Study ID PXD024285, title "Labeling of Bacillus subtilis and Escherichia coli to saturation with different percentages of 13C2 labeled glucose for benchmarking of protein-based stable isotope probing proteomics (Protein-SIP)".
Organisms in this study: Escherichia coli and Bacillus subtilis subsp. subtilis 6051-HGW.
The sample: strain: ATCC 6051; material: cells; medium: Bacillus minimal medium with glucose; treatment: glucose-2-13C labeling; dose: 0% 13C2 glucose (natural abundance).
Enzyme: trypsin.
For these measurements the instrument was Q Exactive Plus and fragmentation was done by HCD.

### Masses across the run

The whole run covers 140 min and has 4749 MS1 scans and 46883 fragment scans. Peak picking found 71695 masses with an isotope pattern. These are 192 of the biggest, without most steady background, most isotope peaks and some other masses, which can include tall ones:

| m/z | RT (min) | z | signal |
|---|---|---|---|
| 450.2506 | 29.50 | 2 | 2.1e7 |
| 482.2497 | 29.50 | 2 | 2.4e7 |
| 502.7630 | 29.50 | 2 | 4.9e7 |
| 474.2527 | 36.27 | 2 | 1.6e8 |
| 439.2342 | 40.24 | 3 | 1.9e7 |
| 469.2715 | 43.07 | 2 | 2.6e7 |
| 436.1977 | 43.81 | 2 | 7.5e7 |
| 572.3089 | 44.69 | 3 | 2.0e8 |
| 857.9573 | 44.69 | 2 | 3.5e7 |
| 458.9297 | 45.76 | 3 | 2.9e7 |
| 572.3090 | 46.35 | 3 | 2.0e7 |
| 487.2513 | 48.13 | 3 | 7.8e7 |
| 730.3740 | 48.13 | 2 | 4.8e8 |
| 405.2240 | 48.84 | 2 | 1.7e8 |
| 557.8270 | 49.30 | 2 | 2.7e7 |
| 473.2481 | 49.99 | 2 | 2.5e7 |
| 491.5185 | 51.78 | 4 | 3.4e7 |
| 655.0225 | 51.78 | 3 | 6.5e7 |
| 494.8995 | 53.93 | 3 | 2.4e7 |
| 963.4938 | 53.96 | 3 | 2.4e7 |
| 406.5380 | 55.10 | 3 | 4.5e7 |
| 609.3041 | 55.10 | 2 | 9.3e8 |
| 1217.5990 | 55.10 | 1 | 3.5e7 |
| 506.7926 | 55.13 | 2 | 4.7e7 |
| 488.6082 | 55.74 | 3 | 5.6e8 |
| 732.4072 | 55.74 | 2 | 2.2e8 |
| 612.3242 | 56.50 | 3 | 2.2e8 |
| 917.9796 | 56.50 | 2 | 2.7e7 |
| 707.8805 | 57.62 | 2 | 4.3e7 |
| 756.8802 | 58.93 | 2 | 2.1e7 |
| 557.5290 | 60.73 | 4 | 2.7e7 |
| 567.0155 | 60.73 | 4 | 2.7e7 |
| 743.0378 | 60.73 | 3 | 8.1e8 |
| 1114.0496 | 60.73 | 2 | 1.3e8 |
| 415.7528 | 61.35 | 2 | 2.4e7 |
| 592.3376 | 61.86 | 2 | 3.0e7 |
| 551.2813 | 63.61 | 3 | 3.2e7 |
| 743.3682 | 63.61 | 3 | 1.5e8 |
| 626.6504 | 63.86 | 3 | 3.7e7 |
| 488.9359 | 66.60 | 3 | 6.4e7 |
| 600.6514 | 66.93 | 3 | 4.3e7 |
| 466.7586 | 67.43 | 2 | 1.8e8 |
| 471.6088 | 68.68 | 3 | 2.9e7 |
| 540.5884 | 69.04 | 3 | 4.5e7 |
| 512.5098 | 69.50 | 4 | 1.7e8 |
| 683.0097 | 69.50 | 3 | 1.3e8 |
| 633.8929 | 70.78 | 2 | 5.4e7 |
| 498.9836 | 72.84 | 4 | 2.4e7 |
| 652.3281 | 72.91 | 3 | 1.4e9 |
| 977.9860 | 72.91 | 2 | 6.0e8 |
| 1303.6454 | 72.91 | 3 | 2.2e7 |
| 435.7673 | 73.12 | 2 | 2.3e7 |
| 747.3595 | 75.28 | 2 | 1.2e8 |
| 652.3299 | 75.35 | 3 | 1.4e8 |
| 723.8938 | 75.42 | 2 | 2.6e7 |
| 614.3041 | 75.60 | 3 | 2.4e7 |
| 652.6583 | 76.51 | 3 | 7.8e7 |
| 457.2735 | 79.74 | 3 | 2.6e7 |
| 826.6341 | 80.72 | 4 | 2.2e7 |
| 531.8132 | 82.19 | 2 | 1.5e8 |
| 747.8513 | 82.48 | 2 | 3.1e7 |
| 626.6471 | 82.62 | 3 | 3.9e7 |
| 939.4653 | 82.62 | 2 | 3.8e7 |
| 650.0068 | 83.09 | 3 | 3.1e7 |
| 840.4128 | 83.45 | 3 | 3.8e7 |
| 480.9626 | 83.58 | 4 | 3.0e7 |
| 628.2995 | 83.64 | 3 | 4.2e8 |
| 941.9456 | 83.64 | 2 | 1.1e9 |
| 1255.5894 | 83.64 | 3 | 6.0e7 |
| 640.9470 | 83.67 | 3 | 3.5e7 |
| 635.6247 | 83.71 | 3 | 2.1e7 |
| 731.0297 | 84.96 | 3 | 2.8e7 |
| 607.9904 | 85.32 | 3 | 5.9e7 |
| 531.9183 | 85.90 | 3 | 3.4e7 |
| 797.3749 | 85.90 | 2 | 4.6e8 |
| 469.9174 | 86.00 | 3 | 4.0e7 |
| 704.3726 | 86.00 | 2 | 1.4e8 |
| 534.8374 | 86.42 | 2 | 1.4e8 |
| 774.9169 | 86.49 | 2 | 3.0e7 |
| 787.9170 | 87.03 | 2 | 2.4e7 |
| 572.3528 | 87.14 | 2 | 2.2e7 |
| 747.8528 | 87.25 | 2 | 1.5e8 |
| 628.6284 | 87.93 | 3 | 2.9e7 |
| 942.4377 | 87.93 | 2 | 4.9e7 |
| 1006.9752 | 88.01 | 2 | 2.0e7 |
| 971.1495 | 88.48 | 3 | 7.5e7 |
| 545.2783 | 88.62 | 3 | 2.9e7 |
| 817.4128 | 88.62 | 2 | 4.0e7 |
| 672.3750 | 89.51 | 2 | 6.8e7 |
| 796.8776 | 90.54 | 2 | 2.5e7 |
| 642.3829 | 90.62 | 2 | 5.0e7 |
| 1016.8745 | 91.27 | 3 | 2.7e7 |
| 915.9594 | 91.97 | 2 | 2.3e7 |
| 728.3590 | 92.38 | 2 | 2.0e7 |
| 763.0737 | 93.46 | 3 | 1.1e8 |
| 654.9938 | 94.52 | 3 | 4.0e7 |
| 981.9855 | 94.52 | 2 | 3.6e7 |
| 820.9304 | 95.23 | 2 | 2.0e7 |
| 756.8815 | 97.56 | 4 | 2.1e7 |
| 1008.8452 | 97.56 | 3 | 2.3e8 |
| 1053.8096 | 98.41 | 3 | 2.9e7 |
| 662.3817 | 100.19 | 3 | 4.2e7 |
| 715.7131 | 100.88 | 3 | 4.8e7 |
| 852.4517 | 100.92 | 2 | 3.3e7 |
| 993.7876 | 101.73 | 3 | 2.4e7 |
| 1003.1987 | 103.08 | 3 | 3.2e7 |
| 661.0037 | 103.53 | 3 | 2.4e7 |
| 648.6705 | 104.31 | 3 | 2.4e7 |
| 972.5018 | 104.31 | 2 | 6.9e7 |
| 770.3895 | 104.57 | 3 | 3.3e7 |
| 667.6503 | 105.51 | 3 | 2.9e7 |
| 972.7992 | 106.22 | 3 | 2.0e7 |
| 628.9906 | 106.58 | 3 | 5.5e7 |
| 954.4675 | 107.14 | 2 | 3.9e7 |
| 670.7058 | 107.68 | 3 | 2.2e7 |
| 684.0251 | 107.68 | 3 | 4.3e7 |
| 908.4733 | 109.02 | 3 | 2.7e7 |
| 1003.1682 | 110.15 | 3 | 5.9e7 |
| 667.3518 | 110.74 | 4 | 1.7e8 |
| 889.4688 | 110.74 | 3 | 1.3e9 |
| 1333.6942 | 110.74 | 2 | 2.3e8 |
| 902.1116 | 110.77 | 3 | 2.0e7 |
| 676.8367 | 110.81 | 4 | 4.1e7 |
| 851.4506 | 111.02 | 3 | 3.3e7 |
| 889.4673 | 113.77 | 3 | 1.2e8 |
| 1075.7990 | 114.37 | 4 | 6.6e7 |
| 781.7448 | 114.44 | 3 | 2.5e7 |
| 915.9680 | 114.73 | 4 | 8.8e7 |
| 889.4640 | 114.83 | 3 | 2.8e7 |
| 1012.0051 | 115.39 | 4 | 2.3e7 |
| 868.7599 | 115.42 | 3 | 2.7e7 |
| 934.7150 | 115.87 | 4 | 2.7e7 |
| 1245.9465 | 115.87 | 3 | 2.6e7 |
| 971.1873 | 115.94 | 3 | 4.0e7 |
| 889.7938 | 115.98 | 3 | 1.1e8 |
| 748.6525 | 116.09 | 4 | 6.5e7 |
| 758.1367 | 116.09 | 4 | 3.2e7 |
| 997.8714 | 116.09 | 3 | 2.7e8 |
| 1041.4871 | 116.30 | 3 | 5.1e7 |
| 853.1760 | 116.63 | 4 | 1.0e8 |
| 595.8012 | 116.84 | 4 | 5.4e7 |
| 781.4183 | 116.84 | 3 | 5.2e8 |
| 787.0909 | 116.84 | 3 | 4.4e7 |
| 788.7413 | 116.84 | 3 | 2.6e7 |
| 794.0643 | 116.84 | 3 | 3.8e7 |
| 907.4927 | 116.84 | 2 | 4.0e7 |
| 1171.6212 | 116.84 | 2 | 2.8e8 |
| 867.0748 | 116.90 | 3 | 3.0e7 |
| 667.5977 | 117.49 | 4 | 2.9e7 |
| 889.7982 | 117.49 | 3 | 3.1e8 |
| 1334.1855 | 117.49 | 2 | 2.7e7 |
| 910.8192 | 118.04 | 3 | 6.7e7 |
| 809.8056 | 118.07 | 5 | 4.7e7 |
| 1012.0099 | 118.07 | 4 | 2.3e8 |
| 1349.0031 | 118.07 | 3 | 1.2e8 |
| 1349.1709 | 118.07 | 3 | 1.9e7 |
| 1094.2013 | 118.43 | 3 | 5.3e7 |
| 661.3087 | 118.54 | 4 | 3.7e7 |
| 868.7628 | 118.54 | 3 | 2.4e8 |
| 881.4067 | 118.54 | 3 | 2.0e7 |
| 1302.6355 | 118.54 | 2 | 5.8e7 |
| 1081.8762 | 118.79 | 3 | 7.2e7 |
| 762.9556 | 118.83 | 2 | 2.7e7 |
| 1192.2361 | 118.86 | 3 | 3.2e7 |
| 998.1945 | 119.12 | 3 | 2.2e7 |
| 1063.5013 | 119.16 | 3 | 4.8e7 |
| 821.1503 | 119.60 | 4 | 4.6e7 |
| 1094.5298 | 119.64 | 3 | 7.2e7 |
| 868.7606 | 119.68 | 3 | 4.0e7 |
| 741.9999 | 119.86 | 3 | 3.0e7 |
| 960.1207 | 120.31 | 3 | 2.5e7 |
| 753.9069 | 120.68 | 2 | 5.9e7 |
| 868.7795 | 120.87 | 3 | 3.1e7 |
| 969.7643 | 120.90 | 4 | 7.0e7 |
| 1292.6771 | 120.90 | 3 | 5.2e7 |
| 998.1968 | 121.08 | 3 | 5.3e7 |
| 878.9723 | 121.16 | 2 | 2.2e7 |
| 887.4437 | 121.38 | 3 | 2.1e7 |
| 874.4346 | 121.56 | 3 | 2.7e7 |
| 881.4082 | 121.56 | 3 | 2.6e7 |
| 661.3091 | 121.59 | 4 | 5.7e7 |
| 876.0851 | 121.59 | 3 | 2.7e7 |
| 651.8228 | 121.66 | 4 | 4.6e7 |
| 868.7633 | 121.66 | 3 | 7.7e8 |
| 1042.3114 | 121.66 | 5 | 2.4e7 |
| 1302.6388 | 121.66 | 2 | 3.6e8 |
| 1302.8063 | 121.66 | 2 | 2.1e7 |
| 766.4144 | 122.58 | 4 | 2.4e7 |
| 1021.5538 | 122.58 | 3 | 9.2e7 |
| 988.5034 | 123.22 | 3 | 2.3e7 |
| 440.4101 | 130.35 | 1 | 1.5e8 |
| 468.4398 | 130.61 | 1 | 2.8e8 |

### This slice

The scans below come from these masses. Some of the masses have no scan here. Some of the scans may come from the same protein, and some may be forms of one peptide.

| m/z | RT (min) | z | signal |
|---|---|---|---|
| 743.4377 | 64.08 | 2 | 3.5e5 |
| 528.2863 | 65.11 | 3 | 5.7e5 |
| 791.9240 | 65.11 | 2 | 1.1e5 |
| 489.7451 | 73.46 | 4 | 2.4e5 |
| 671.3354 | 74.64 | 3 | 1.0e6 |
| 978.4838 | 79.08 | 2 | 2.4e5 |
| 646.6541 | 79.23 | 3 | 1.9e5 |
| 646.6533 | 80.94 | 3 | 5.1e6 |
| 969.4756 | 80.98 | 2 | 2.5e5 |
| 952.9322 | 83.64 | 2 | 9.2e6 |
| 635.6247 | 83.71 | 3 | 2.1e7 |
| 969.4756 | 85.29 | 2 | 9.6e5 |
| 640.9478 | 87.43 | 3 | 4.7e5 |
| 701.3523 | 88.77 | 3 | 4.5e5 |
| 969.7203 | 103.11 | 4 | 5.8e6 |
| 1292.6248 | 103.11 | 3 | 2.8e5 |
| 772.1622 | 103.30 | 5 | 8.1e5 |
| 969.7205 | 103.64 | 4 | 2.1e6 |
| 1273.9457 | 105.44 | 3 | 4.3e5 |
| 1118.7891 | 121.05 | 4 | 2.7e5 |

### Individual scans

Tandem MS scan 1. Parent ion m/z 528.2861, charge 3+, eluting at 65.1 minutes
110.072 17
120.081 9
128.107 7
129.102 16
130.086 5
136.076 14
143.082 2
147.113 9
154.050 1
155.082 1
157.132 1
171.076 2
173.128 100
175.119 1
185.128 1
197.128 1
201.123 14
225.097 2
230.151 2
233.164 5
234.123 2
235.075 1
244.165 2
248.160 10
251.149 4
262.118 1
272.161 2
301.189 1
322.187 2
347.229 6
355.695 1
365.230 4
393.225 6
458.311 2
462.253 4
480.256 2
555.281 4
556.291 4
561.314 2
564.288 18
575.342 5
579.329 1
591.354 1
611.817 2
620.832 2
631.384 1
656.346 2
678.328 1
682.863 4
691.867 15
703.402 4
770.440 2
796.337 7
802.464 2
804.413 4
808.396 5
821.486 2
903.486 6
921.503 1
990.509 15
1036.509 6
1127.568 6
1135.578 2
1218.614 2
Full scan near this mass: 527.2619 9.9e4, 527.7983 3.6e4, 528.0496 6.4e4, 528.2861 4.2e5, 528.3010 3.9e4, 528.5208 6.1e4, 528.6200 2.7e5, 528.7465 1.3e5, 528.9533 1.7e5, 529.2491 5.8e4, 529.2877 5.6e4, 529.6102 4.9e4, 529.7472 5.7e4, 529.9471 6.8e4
Explained peaks:
ion	m/z
y1	147.113
y2	248.160
y3	347.229
y4	462.253
y5	575.342
y7	804.413
y8	903.486
y9	990.509
y10	1127.568
y10++	564.288
y11++	620.832
y12++	656.346
y13++	691.867
b2	201.123
b3	272.161
y1-H2O	129.102
y1-NH3	130.086
y2-H2O	230.151
y10-H2O++	555.281
y11-H2O++	611.817
y13-H2O++	682.863
b12-H2O	1218.614
a2	173.128
a3	244.165
internal AA	143.082
internal IA-CO	157.132
internal IA	185.128
internal HS	225.097
internal LH	251.149
internal ALH	322.187
internal AALH	393.225
imm(H)	110.072
Proposed sequence: SIAALHSVNDLDVTK, 99%

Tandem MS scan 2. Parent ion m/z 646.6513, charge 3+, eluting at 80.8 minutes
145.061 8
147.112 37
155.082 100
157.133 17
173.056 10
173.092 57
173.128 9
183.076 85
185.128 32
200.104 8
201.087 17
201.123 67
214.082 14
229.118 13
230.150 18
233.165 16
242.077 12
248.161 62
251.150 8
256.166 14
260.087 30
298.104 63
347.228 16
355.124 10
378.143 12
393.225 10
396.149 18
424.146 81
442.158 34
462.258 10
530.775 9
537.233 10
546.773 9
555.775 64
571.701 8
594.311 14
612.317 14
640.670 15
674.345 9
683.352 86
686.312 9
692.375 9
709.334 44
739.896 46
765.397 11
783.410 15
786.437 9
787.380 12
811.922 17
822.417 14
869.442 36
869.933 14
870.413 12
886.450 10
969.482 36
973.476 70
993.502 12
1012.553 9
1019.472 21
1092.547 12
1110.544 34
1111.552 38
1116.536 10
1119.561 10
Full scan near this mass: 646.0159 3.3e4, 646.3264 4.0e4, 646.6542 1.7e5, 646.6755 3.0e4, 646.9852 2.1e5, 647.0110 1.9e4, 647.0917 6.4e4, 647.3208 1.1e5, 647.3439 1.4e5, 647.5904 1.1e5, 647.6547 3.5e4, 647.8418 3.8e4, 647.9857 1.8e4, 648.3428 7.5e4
Against scan 1, this peptide measures about 355.10 Da heavier. Recurring here: that scan's y1, y2, y3 and y4.
Explained peaks:
ion	m/z
y1	147.112
y2	248.161
y3	347.228
y4	462.258
y7	787.380
y8	886.450
y9	973.476
y10	1110.544
y10++	555.775
y11++	612.317
y13++	683.352
y14++	739.896
y15++	783.410
y16++	811.922
y17++	869.442
b2	201.087
y2-H2O	230.150
y10-H2O	1092.547
y10-H2O++	546.773
y13-H2O++	674.345
b2-H2O	183.076
b3-H2O	298.104
b4-H2O	355.124
b5-H2O	442.158
a2	173.092
parent++	969.482
internal GS	145.061
internal IA-CO	157.133
internal DG	173.056
internal SI-CO	173.128
internal IA	185.128
internal SI	201.123
internal DL	229.118
internal DGS-H2O	242.077
internal LH	251.150
internal IAA	256.166
internal DGS	260.087
internal AALH	393.225
y10 13C	1111.552
Proposed sequence: EADGSIAALHSVN(-nh3)DLDVTK, 70%

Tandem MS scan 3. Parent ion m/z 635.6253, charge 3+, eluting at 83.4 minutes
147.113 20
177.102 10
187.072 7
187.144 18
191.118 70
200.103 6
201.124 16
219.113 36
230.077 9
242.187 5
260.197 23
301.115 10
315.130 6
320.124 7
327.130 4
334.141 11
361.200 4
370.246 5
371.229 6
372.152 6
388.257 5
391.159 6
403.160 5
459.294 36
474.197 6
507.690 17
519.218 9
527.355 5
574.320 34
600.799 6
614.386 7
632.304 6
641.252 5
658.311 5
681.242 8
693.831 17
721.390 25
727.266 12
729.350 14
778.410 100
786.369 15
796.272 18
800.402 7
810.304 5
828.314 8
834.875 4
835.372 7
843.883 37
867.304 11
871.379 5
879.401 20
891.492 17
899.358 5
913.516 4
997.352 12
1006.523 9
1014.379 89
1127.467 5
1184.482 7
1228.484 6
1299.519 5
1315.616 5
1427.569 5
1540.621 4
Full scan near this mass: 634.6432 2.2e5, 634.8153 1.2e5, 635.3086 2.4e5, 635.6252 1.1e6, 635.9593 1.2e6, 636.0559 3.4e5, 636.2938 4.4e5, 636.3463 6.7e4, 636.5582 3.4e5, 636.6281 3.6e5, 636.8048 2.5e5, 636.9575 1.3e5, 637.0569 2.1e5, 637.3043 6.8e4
Explained peaks:
ion	m/z
y1	147.113
y2	260.197
y3	388.257
y4	459.294
y5	574.320
y6	721.390
y6++	361.200
y7	778.410
y8	891.492
y9	1006.523
y12	1315.616
y12++	658.311
y13++	693.831
y14++	729.350
y15++	786.369
y16++	843.883
y17++	879.401
b2	219.113
b3	334.141
b5	519.218
b7	727.266
b8	828.314
b9	899.358
b10	1014.379
b11	1127.467
b12	1184.482
y2-H2O	242.187
y3-H2O	370.246
y3-NH3	371.229
y16-H2O++	834.875
y16-NH3++	835.372
b8-H2O	810.304
b10-NH3	997.352
a2	191.118
internal AD	187.072
internal AQ	200.103
internal DN	230.077
internal ADN	301.115
internal DAQ	315.130
internal GFD	320.124
internal ADNA	372.152
internal GFDA	391.159
Proposed sequence: FADNAADTADIGFDAQLK with a sodium ion in place of a proton (+21.982 Da) (unlocalised), 90%

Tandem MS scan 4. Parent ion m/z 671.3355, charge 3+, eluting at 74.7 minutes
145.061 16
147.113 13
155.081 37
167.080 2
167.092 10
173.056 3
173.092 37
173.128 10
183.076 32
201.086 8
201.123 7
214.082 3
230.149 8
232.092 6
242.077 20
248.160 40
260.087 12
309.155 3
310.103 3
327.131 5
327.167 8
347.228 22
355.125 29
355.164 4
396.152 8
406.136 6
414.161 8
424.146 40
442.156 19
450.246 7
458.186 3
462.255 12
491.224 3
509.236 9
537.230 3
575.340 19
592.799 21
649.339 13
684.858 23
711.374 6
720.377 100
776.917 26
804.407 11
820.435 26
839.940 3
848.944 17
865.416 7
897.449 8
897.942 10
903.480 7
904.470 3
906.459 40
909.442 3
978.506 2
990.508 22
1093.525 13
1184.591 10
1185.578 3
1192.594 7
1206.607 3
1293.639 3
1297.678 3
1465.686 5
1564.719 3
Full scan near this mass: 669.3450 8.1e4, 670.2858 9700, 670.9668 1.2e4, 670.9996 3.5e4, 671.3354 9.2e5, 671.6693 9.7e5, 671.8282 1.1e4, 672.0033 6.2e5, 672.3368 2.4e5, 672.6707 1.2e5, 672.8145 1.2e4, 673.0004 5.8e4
Against scan 1, this peptide measures about 429.15 Da heavier. Shared peaks include scan 1's y1, y2, y3, y4, y5, y7, y8 and y9. Moved by the same mass, divided by the ion's charge: that scan's y13++ to 906.459 (y17++ here).
Explained peaks:
ion	m/z
y1	147.113
y2	248.160
y3	347.228
y4	462.255
y5	575.340
y7	804.407
y8	903.480
y9	990.508
y10	1184.591
y10++	592.799
y11	1297.678
y11++	649.339
y12++	684.858
y13++	720.377
y14++	776.917
y15++	820.435
y16++	848.944
y17++	906.459
b2	201.086
y2-H2O	230.149
y13-H2O++	711.374
y16-H2O++	839.940
y17-H2O++	897.449
y17-NH3++	897.942
b2-H2O	183.076
b4-H2O	355.125
b5-H2O	442.156
a2	173.092
internal GS	145.061
internal DG	173.056
internal SI-CO	173.128
internal SI	201.123
internal DGS-H2O	242.077
internal DGS	260.087
internal AALH(cam)	450.246
internal NDLD	458.186
Proposed sequence: EADGSIAALH(cam)SVNDLDVTK, 90%

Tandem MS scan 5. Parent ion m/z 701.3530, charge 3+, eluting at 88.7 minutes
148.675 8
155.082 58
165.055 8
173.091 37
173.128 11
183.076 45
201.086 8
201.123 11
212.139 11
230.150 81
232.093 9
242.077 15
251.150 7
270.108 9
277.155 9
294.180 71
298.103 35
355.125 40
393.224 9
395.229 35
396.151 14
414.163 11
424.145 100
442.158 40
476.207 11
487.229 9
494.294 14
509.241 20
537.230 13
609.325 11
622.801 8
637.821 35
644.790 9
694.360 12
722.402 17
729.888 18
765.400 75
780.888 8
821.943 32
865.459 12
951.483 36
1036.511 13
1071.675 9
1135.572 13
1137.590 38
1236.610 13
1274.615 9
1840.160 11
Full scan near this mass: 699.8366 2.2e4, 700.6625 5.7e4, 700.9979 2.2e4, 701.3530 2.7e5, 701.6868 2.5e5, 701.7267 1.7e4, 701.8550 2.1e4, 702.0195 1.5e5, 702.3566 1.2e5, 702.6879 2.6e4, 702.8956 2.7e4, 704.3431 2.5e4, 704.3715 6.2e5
Against scan 4, this peptide measures about 90.05 Da heavier. The peaks in common include scan 4's b2. Moved by the same mass, divided by the ion's charge: scan 4's y10 to 1274.615 (y11 here), y10++ to 637.821 (y11++ here), y11++ to 694.360 (y12++ here), y12++ to 729.888 (y13++ here), y13++ to 765.400 (y14++ here).
Explained peaks:
ion	m/z
y2	294.180
y3	395.229
y4	494.294
y5	609.325
y6	722.402
y8	951.483
y10	1137.590
y11	1274.615
y11++	637.821
y12++	694.360
y13++	729.888
y14++	765.400
y15++	821.943
y16++	865.459
b2	201.086
y2-NH3	277.155
b2-H2O	183.076
b3-H2O	298.103
b4-H2O	355.125
b5-H2O	442.158
a2	173.091
internal SI-CO	173.128
internal SI	201.123
internal TK-H2O	212.139
internal TK	230.150
internal LH	251.150
internal AALH	393.224
Proposed sequence: EADGSIAALHSVNDLDVTKF, 99%

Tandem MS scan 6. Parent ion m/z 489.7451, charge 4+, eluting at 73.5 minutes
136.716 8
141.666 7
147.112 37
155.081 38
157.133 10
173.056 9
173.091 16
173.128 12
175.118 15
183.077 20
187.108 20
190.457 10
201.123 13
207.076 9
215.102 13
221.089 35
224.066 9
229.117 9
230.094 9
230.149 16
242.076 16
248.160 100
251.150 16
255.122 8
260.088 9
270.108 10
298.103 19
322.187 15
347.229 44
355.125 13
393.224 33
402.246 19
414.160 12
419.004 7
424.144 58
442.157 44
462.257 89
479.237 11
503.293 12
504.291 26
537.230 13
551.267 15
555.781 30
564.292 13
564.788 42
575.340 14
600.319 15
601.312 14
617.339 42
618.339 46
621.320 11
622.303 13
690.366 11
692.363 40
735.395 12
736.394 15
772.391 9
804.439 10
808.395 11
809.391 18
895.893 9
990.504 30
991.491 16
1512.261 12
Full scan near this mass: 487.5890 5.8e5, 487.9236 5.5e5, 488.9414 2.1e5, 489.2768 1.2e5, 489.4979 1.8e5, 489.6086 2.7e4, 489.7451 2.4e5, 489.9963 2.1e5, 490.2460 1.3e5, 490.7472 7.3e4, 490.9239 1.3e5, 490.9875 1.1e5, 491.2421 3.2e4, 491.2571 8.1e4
Against scan 4, the neutral mass is about 56.03 Da lighter. The peaks in common include that scan's y1, y2, y3, y4 and y5. Shifted by that mass, divided by the ion's charge: scan 4's y10++ to 564.788, y11++ to 621.320, y13++ to 692.363.
Explained peaks:
ion	m/z
y1	147.112
y2	248.160
y3	347.229
y4	462.257
y5	575.340
y6	690.366
y9	991.491
y10++	564.788
y11++	621.320
y13++	692.363
y2-H2O	230.149
y10-H2O++	555.781
b2-H2O	183.077
b3-H2O	298.103
b4-H2O	355.125
b5-H2O	442.157
a2	173.091
internal DG	173.056
internal SI-CO	173.128
internal SV	187.108
internal SI	201.123
internal VN(deam)	215.102
internal DL	229.117
internal DGS-H2O	242.076
internal LH	251.150
internal DGS	260.088
internal ALH	322.187
internal AALH	393.224
Proposed sequence: EADGSIAALHSVN(deam)DLDVTK, 90%

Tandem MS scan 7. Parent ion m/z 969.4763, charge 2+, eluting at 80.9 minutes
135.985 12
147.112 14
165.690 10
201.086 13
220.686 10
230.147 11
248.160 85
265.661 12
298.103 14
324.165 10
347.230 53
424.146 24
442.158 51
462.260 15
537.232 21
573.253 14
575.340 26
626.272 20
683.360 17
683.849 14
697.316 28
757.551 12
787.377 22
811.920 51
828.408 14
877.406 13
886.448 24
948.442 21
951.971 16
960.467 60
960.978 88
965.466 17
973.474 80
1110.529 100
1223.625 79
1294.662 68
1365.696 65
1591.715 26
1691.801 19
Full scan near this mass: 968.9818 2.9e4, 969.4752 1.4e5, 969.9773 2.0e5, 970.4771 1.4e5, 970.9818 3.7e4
Relative to scan 4, this peptide measures about 74.05 Da lighter. Shared peaks include that scan's b2, y1, y2, y3, y4 and y5. Shifted by that mass, divided by the ion's charge: scan 4's y10 to 1110.529, y11 to 1223.625, y13++ to 683.360, y16++ to 811.920.
Explained peaks:
ion	m/z
y1	147.112
y2	248.160
y3	347.230
y4	462.260
y5	575.340
y7	787.377
y8	886.448
y9	973.474
y10	1110.529
y11	1223.625
y12	1294.662
y13	1365.696
y13++	683.360
y16++	811.920
b2	201.086
b6	573.253
b9	828.408
b10	965.466
b16	1591.715
y2-H2O	230.147
b3-H2O	298.103
b5-H2O	442.158
b7-H2O	626.272
b8-H2O	697.316
parent-H2O++	960.467
internal HSV	324.165
Proposed sequence: EADGSIAALHSVN(-nh3)DLDVTK, 75%

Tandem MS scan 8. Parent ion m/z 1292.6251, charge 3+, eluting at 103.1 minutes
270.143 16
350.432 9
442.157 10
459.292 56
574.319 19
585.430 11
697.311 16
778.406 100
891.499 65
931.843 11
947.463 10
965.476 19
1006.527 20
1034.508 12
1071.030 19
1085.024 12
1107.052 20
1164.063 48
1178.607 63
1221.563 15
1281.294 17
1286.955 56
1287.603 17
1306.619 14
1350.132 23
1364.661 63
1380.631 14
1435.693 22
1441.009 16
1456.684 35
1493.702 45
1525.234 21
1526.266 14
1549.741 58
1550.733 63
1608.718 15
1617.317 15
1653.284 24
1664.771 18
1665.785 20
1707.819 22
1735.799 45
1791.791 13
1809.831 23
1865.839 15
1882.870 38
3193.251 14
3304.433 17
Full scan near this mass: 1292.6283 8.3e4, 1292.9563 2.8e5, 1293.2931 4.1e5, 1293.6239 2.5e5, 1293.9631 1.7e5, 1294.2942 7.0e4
Against scan 3, the neutral mass is about 1971.00 Da heavier. Shared peaks include that scan's y4, y5, y7, y8 and y9.
Explained peaks:
ion	m/z
y4	459.292
y5	574.319
y7	778.406
y8	891.499
y9	1006.527
y11	1178.607
y13	1364.661
y14	1435.693
y15	1549.741
y16	1664.771
y17	1735.799
y18	1882.870
y19++	1034.508
y20++	1085.024
b10	965.476
b14	1380.631
b15	1493.702
b16	1608.718
b17	1707.819
b20++	1071.030
b22++	1164.063
y18-NH3	1865.839
b5-H2O	442.157
b8-H2O	697.311
b10-H2O	947.463
parent-NH3+++	1286.955
y15 13C	1550.733
y16 13C	1665.785
Proposed sequence: EADGSIAALHSVNDLDVTK(cam)FADNAADTADIGFDAQLK, 75%

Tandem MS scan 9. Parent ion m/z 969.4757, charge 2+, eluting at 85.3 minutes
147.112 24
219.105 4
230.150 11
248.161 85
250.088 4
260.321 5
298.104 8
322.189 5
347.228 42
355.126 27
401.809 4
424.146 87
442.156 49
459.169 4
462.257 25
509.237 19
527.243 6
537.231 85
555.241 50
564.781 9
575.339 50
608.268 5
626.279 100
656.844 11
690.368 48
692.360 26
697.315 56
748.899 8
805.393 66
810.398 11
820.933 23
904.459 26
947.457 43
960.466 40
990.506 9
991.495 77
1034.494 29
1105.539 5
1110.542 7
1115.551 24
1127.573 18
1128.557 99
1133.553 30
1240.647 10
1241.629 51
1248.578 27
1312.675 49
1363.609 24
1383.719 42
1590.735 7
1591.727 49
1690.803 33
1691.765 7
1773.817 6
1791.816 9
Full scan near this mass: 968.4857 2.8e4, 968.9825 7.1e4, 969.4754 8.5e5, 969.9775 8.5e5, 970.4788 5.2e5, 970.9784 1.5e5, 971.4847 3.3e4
Explained peaks: no ion series assigned
Proposed sequence: no reliable match

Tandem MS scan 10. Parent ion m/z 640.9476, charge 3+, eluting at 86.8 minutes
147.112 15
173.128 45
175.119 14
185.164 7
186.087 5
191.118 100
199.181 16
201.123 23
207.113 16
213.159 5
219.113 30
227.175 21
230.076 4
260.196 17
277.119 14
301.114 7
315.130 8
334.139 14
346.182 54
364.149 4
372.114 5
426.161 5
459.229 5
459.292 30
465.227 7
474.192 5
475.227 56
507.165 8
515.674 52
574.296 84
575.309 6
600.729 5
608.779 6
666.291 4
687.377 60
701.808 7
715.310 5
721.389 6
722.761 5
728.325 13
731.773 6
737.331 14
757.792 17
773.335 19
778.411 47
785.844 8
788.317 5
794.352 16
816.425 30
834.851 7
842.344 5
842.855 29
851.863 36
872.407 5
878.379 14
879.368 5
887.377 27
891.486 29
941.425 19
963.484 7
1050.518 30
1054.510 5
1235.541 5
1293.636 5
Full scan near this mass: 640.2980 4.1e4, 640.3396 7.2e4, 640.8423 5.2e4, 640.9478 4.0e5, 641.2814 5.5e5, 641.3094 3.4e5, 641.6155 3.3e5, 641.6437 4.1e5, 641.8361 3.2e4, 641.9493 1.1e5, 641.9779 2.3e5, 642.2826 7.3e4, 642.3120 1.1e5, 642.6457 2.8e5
Against scan 3, this peptide measures about 15.97 Da heavier. Recurring here: scan 3's b2, b3, y1, y2, y4, y6, y7 and y8. Moved by the same mass, divided by the ion's charge: that scan's y12++ to 666.291, y13++ to 701.808, y14++ to 737.331, y15++ to 794.352, y16++ to 851.863.
Explained peaks:
ion	m/z
y1	147.112
y2	260.196
y4	459.292
y6	721.389
y7	778.411
y8	891.486
y11++	608.779
y12++	666.291
y13++	701.808
y14++	737.331
y15++	794.352
y16++	851.863
y17++	887.377
b2	219.113
b3	334.139
y14-H2O++	728.325
y15-NH3++	785.844
y16-H2O++	842.855
y17-H2O++	878.379
b8-H2O	788.317
a2	191.118
internal ADN	301.114
internal DAQ	315.130
Proposed sequence: FADNAADTADIGFDAQLK + a calcium ion in place of two protons (+37.947 Da) (site open), 90%

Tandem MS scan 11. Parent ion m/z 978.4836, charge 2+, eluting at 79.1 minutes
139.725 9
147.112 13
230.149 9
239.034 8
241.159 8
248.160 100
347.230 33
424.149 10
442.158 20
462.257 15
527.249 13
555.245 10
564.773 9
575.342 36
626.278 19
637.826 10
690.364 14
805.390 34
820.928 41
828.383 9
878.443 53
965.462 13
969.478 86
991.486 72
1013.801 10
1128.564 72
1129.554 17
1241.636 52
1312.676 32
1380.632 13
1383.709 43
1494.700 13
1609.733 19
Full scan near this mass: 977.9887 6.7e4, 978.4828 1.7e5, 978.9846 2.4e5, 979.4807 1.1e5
The same neutral mass as scan 6, at another charge, but 6 min later. Shared peaks include that scan's y1, y2, y3, y4, y5, y6 and y9.
Explained peaks:
ion	m/z
y1	147.112
y2	248.160
y3	347.230
y4	462.257
y5	575.342
y6	690.364
y7	805.390
y9	991.486
y10	1128.564
y10++	564.773
y11	1241.636
y12	1312.676
y13	1383.709
y16++	820.928
y17++	878.443
b10	965.462
b15	1494.700
b16	1609.733
y2-H2O	230.149
b5-H2O	442.158
b6-H2O	555.245
b7-H2O	626.278
parent-H2O++	969.478
Proposed sequence: EADGSIAALHSVN(deam)DLDVTK, 99%

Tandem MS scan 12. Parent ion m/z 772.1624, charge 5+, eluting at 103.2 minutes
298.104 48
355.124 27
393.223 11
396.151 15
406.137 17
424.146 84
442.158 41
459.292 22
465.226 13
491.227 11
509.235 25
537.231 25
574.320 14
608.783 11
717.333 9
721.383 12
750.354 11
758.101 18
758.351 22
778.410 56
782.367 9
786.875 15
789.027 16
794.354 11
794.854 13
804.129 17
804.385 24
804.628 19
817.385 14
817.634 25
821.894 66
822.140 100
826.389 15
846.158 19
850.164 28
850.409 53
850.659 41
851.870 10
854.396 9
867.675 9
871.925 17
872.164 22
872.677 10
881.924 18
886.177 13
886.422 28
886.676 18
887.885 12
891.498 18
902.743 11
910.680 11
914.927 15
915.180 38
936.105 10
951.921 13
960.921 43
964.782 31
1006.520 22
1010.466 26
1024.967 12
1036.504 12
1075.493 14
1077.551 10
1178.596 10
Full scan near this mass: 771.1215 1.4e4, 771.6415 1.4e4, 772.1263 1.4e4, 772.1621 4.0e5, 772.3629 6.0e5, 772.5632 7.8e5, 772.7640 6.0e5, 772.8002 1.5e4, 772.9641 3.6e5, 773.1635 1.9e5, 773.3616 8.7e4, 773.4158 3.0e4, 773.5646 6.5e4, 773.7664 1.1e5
Explained peaks:
ion	m/z
y4	459.292
y5	574.320
y6	721.383
y7	778.410
y8	891.498
y9	1006.520
y10	1077.551
y11	1178.596
y16++	851.870
y18++	960.921
y19++	1024.967
y20++	1075.493
y20+++	717.333
y21+++	750.354
y23+++	826.389
y25+++	902.743
y27+++	964.782
y28+++	1010.466
y18-H2O++	951.921
b3-H2O	298.104
b4-H2O	355.124
b5-H2O	442.158
internal AALH	393.223
Proposed sequence: EADGSIAALHSVNDLDVTKFADNAADTADIGFDAQLK with a calcium ion in place of two protons (+37.947 Da); the site is not settled, 40%

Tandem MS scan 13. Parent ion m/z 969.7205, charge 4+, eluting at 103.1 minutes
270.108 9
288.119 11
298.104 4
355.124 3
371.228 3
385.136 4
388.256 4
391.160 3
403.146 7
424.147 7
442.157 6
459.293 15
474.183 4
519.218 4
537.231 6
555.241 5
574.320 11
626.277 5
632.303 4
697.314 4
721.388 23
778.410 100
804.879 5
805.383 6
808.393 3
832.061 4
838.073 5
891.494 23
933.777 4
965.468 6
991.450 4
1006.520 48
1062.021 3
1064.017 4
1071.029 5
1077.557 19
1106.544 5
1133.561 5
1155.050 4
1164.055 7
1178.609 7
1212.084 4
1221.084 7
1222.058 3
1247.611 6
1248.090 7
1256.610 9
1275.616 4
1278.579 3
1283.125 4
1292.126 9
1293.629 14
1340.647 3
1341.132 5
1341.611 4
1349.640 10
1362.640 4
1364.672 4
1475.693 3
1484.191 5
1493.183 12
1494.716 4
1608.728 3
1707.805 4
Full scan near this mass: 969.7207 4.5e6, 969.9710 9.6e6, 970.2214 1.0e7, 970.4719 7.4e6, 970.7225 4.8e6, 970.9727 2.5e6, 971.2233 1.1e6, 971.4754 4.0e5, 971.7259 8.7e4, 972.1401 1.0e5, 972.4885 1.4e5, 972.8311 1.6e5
Compared with scan 10, the neutral mass is about 1955.03 Da heavier. Recurring here: scan 10's y4, y6, y7 and y8.
Explained peaks:
ion	m/z
y3	388.256
y4	459.293
y5	574.320
y6	721.388
y7	778.410
y8	891.494
y9	1006.520
y10	1077.557
y11	1178.609
y12	1293.629
y13	1364.672
b10	965.468
b16++	804.879
b17	1707.805
b20++	1071.029
b21++	1106.544
b22++	1164.055
b23++	1221.084
b24++	1256.610
b24+++	838.073
b25++	1292.126
b26++	1349.640
b27+++	933.777
b29++	1493.183
y3-NH3	371.228
y12-H2O	1275.616
b3-H2O	298.104
b4-H2O	355.124
b5-H2O	442.157
b6-H2O	555.241
b7-H2O	626.277
b8-H2O	697.314
b12-H2O	1133.561
b13-H2O	1247.611
b14-H2O	1362.640
b20-H2O++	1062.021
b22-H2O++	1155.050
b23-H2O++	1212.084
b24-NH3++	1248.090
b25-H2O++	1283.125
b26-NH3++	1341.132
b29-H2O++	1484.191
a3	288.119
internal GFDA	391.160
internal DTAD	403.146
b16++ 13C	805.383
Proposed sequence: EADGSIAALHSVNDLDVTK(cam)FADNAADTADIGFDAQLK, 70%

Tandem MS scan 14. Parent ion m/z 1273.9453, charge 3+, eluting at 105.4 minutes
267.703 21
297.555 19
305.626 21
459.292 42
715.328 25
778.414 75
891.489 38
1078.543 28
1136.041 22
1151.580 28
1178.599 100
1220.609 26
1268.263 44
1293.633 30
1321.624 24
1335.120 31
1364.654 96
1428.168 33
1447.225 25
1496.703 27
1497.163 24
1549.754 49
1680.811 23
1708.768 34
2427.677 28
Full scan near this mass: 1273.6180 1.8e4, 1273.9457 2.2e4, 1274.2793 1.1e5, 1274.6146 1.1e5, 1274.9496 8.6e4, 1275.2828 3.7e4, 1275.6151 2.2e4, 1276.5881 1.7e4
Compared with scan 10, this peptide measures about 1898.99 Da heavier. The peaks in common include that scan's y4, y7 and y8.
Explained peaks:
ion	m/z
y4	459.292
y7	778.414
y8	891.489
y11	1178.599
y12	1293.633
y13	1364.654
y15	1549.754
y25++	1335.120
y27++	1428.168
y28++	1496.703
y32++	1680.811
b8	715.328
b12	1151.580
b21++	1078.543
b22++	1136.041
b26++	1321.624
parent-NH3+++	1268.263
Proposed sequence: EADGSIAALHSVN(deam)DLDVTKFADNAADTADIGFDAQLK, 55%

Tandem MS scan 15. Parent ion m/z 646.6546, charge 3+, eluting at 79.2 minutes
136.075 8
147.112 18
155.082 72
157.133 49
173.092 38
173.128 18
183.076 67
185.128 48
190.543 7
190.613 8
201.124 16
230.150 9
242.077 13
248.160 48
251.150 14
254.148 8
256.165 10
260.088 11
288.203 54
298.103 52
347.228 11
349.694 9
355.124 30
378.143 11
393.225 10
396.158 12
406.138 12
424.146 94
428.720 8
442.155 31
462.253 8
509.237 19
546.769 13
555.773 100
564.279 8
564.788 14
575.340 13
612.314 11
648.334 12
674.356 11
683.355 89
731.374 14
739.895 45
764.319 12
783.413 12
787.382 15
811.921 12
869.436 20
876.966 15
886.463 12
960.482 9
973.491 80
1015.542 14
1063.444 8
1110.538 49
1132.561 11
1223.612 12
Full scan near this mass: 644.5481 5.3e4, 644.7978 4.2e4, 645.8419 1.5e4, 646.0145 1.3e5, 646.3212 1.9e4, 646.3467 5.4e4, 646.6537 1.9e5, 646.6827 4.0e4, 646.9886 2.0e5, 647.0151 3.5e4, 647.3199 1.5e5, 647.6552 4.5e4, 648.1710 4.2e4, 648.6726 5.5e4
Compared with scan 4, the neutral mass is about 74.04 Da lighter. Shared peaks include scan 4's y1, y2, y3, y4 and y5. Moved by the same mass, divided by the ion's charge: scan 4's y10 to 1110.538, y10++ to 555.773, y11 to 1223.612, y11++ to 612.314, y13++ to 683.355.
Explained peaks:
ion	m/z
y1	147.112
y2	248.160
y3	347.228
y4	462.253
y5	575.340
y7	787.382
y9	973.491
y10	1110.538
y10++	555.773
y11	1223.612
y11++	612.314
y13++	683.355
y14++	739.895
y15++	783.413
y16++	811.921
y17++	869.436
y2-H2O	230.150
y10-H2O++	546.769
y13-H2O++	674.356
y14-NH3++	731.374
b2-H2O	183.076
b3-H2O	298.103
b4-H2O	355.124
b5-H2O	442.155
a2	173.092
internal IA-CO	157.133
internal SI-CO	173.128
internal IA	185.128
internal SI	201.124
internal DGS-H2O	242.077
internal LH	251.150
internal IAA	256.165
internal DGS	260.088
internal AALH	393.225
Proposed sequence: EADGSIAALHSVN(-nh3)DLDVTK, 70%

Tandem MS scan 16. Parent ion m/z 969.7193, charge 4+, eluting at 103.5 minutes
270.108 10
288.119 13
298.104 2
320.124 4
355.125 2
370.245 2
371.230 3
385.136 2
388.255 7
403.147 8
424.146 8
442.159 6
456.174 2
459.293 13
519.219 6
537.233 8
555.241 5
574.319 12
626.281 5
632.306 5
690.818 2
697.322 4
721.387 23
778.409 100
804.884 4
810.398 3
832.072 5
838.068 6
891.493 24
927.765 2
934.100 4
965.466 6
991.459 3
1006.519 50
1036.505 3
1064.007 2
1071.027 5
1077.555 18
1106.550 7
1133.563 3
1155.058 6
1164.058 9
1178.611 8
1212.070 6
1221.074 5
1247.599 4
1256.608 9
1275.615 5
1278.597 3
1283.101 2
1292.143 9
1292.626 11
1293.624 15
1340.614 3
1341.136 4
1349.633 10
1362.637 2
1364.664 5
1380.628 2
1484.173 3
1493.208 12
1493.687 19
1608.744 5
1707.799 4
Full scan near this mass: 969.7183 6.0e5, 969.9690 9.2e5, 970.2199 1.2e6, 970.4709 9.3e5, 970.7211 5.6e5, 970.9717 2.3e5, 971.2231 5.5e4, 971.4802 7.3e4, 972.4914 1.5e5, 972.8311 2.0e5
Compared with scan 10, this peptide measures about 1955.03 Da heavier. Shared peaks include that scan's y4, y6, y7 and y8.
Explained peaks:
ion	m/z
y3	388.255
y4	459.293
y5	574.319
y6	721.387
y7	778.409
y8	891.493
y9	1006.519
y10	1077.555
y11	1178.611
y12	1293.624
y13	1364.664
b10	965.466
b14	1380.628
b14++	690.818
b16	1608.744
b16++	804.884
b17	1707.799
b20++	1071.027
b21++	1106.550
b22++	1164.058
b23++	1221.074
b24++	1256.608
b24+++	838.068
b26++	1349.633
y3-H2O	370.245
y3-NH3	371.230
y12-H2O	1275.615
b3-H2O	298.104
b4-H2O	355.125
b5-H2O	442.159
b6-H2O	555.241
b7-H2O	626.281
b8-H2O	697.322
b9-H2O	810.398
b12-H2O	1133.563
b13-H2O	1247.599
b14-H2O	1362.637
b22-H2O++	1155.058
b23-H2O++	1212.070
b25-H2O++	1283.101
b26-H2O++	1340.614
b26-NH3++	1341.136
b29-H2O++	1484.173
a3	288.119
parent+++	1292.626
internal GFD	320.124
internal DTAD	403.147
Proposed sequence: EADGSIAALHSVNDLDVTK(cam)FADNAADTADIGFDAQLK, 70%

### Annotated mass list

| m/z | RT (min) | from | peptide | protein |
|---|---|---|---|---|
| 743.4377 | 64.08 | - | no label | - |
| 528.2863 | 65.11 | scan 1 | SIAALHSVNDLDVTK | hag |
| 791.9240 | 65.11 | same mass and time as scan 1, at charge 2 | SIAALHSVNDLDVTK | hag |
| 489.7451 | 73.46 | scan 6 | EADGSIAALHSVN(deam)DLDVTK | hag |
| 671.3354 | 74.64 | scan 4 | EADGSIAALH(cam)SVNDLDVTK | hag |
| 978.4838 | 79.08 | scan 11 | EADGSIAALHSVN(deam)DLDVTK | hag |
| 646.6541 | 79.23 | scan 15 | EADGSIAALHSVN(-nh3)DLDVTK (uncertain) | hag, if the peptide is right |
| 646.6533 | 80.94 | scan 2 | EADGSIAALHSVN(-nh3)DLDVTK (uncertain) | hag, if the peptide is right |
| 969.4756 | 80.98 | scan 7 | EADGSIAALHSVN(-nh3)DLDVTK (uncertain) | hag, if the peptide is right |
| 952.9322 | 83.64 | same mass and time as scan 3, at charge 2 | FADNAADTADIGFDAQLK + a sodium ion in place of a proton (+21.982 Da) (site open) | hag |
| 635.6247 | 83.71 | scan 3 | FADNAADTADIGFDAQLK, carrying a sodium ion in place of a proton (+21.982 Da) at an undetermined site | hag |
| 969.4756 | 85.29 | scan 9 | no label | - |
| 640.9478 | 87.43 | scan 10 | FADNAADTADIGFDAQLK with a calcium ion in place of two protons (+37.947 Da) (unlocalised) | hag |
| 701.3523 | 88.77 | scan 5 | EADGSIAALHSVNDLDVTKF | hag |
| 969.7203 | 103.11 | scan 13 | EADGSIAALHSVNDLDVTK(cam)FADNAADTADIGFDAQLK (uncertain) | hag, if the peptide is right |
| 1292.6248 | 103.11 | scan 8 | EADGSIAALHSVNDLDVTK(cam)FADNAADTADIGFDAQLK (uncertain) | hag, if the peptide is right |
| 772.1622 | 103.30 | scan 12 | EADGSIAALHSVNDLDVTKFADNAADTADIGFDAQLK with a calcium ion in place of two protons (+37.947 Da) (unlocalised) (only a guess) | hag, if the peptide is right |
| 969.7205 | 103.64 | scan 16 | EADGSIAALHSVNDLDVTK(cam)FADNAADTADIGFDAQLK (uncertain) | hag, if the peptide is right |
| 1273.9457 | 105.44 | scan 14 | EADGSIAALHSVN(deam)DLDVTKFADNAADTADIGFDAQLK (uncertain) | hag, if the peptide is right |
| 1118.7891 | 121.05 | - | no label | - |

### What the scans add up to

- Scans 1, 3, 4, 5, 6, 10 and 11: 4 peptides of Flagellin (hag, P02968). These scans cover residues 183-219 of its 304 residues. Scans 2, 7, 8, 12, 13, 14, 15 and 16 may belong here too.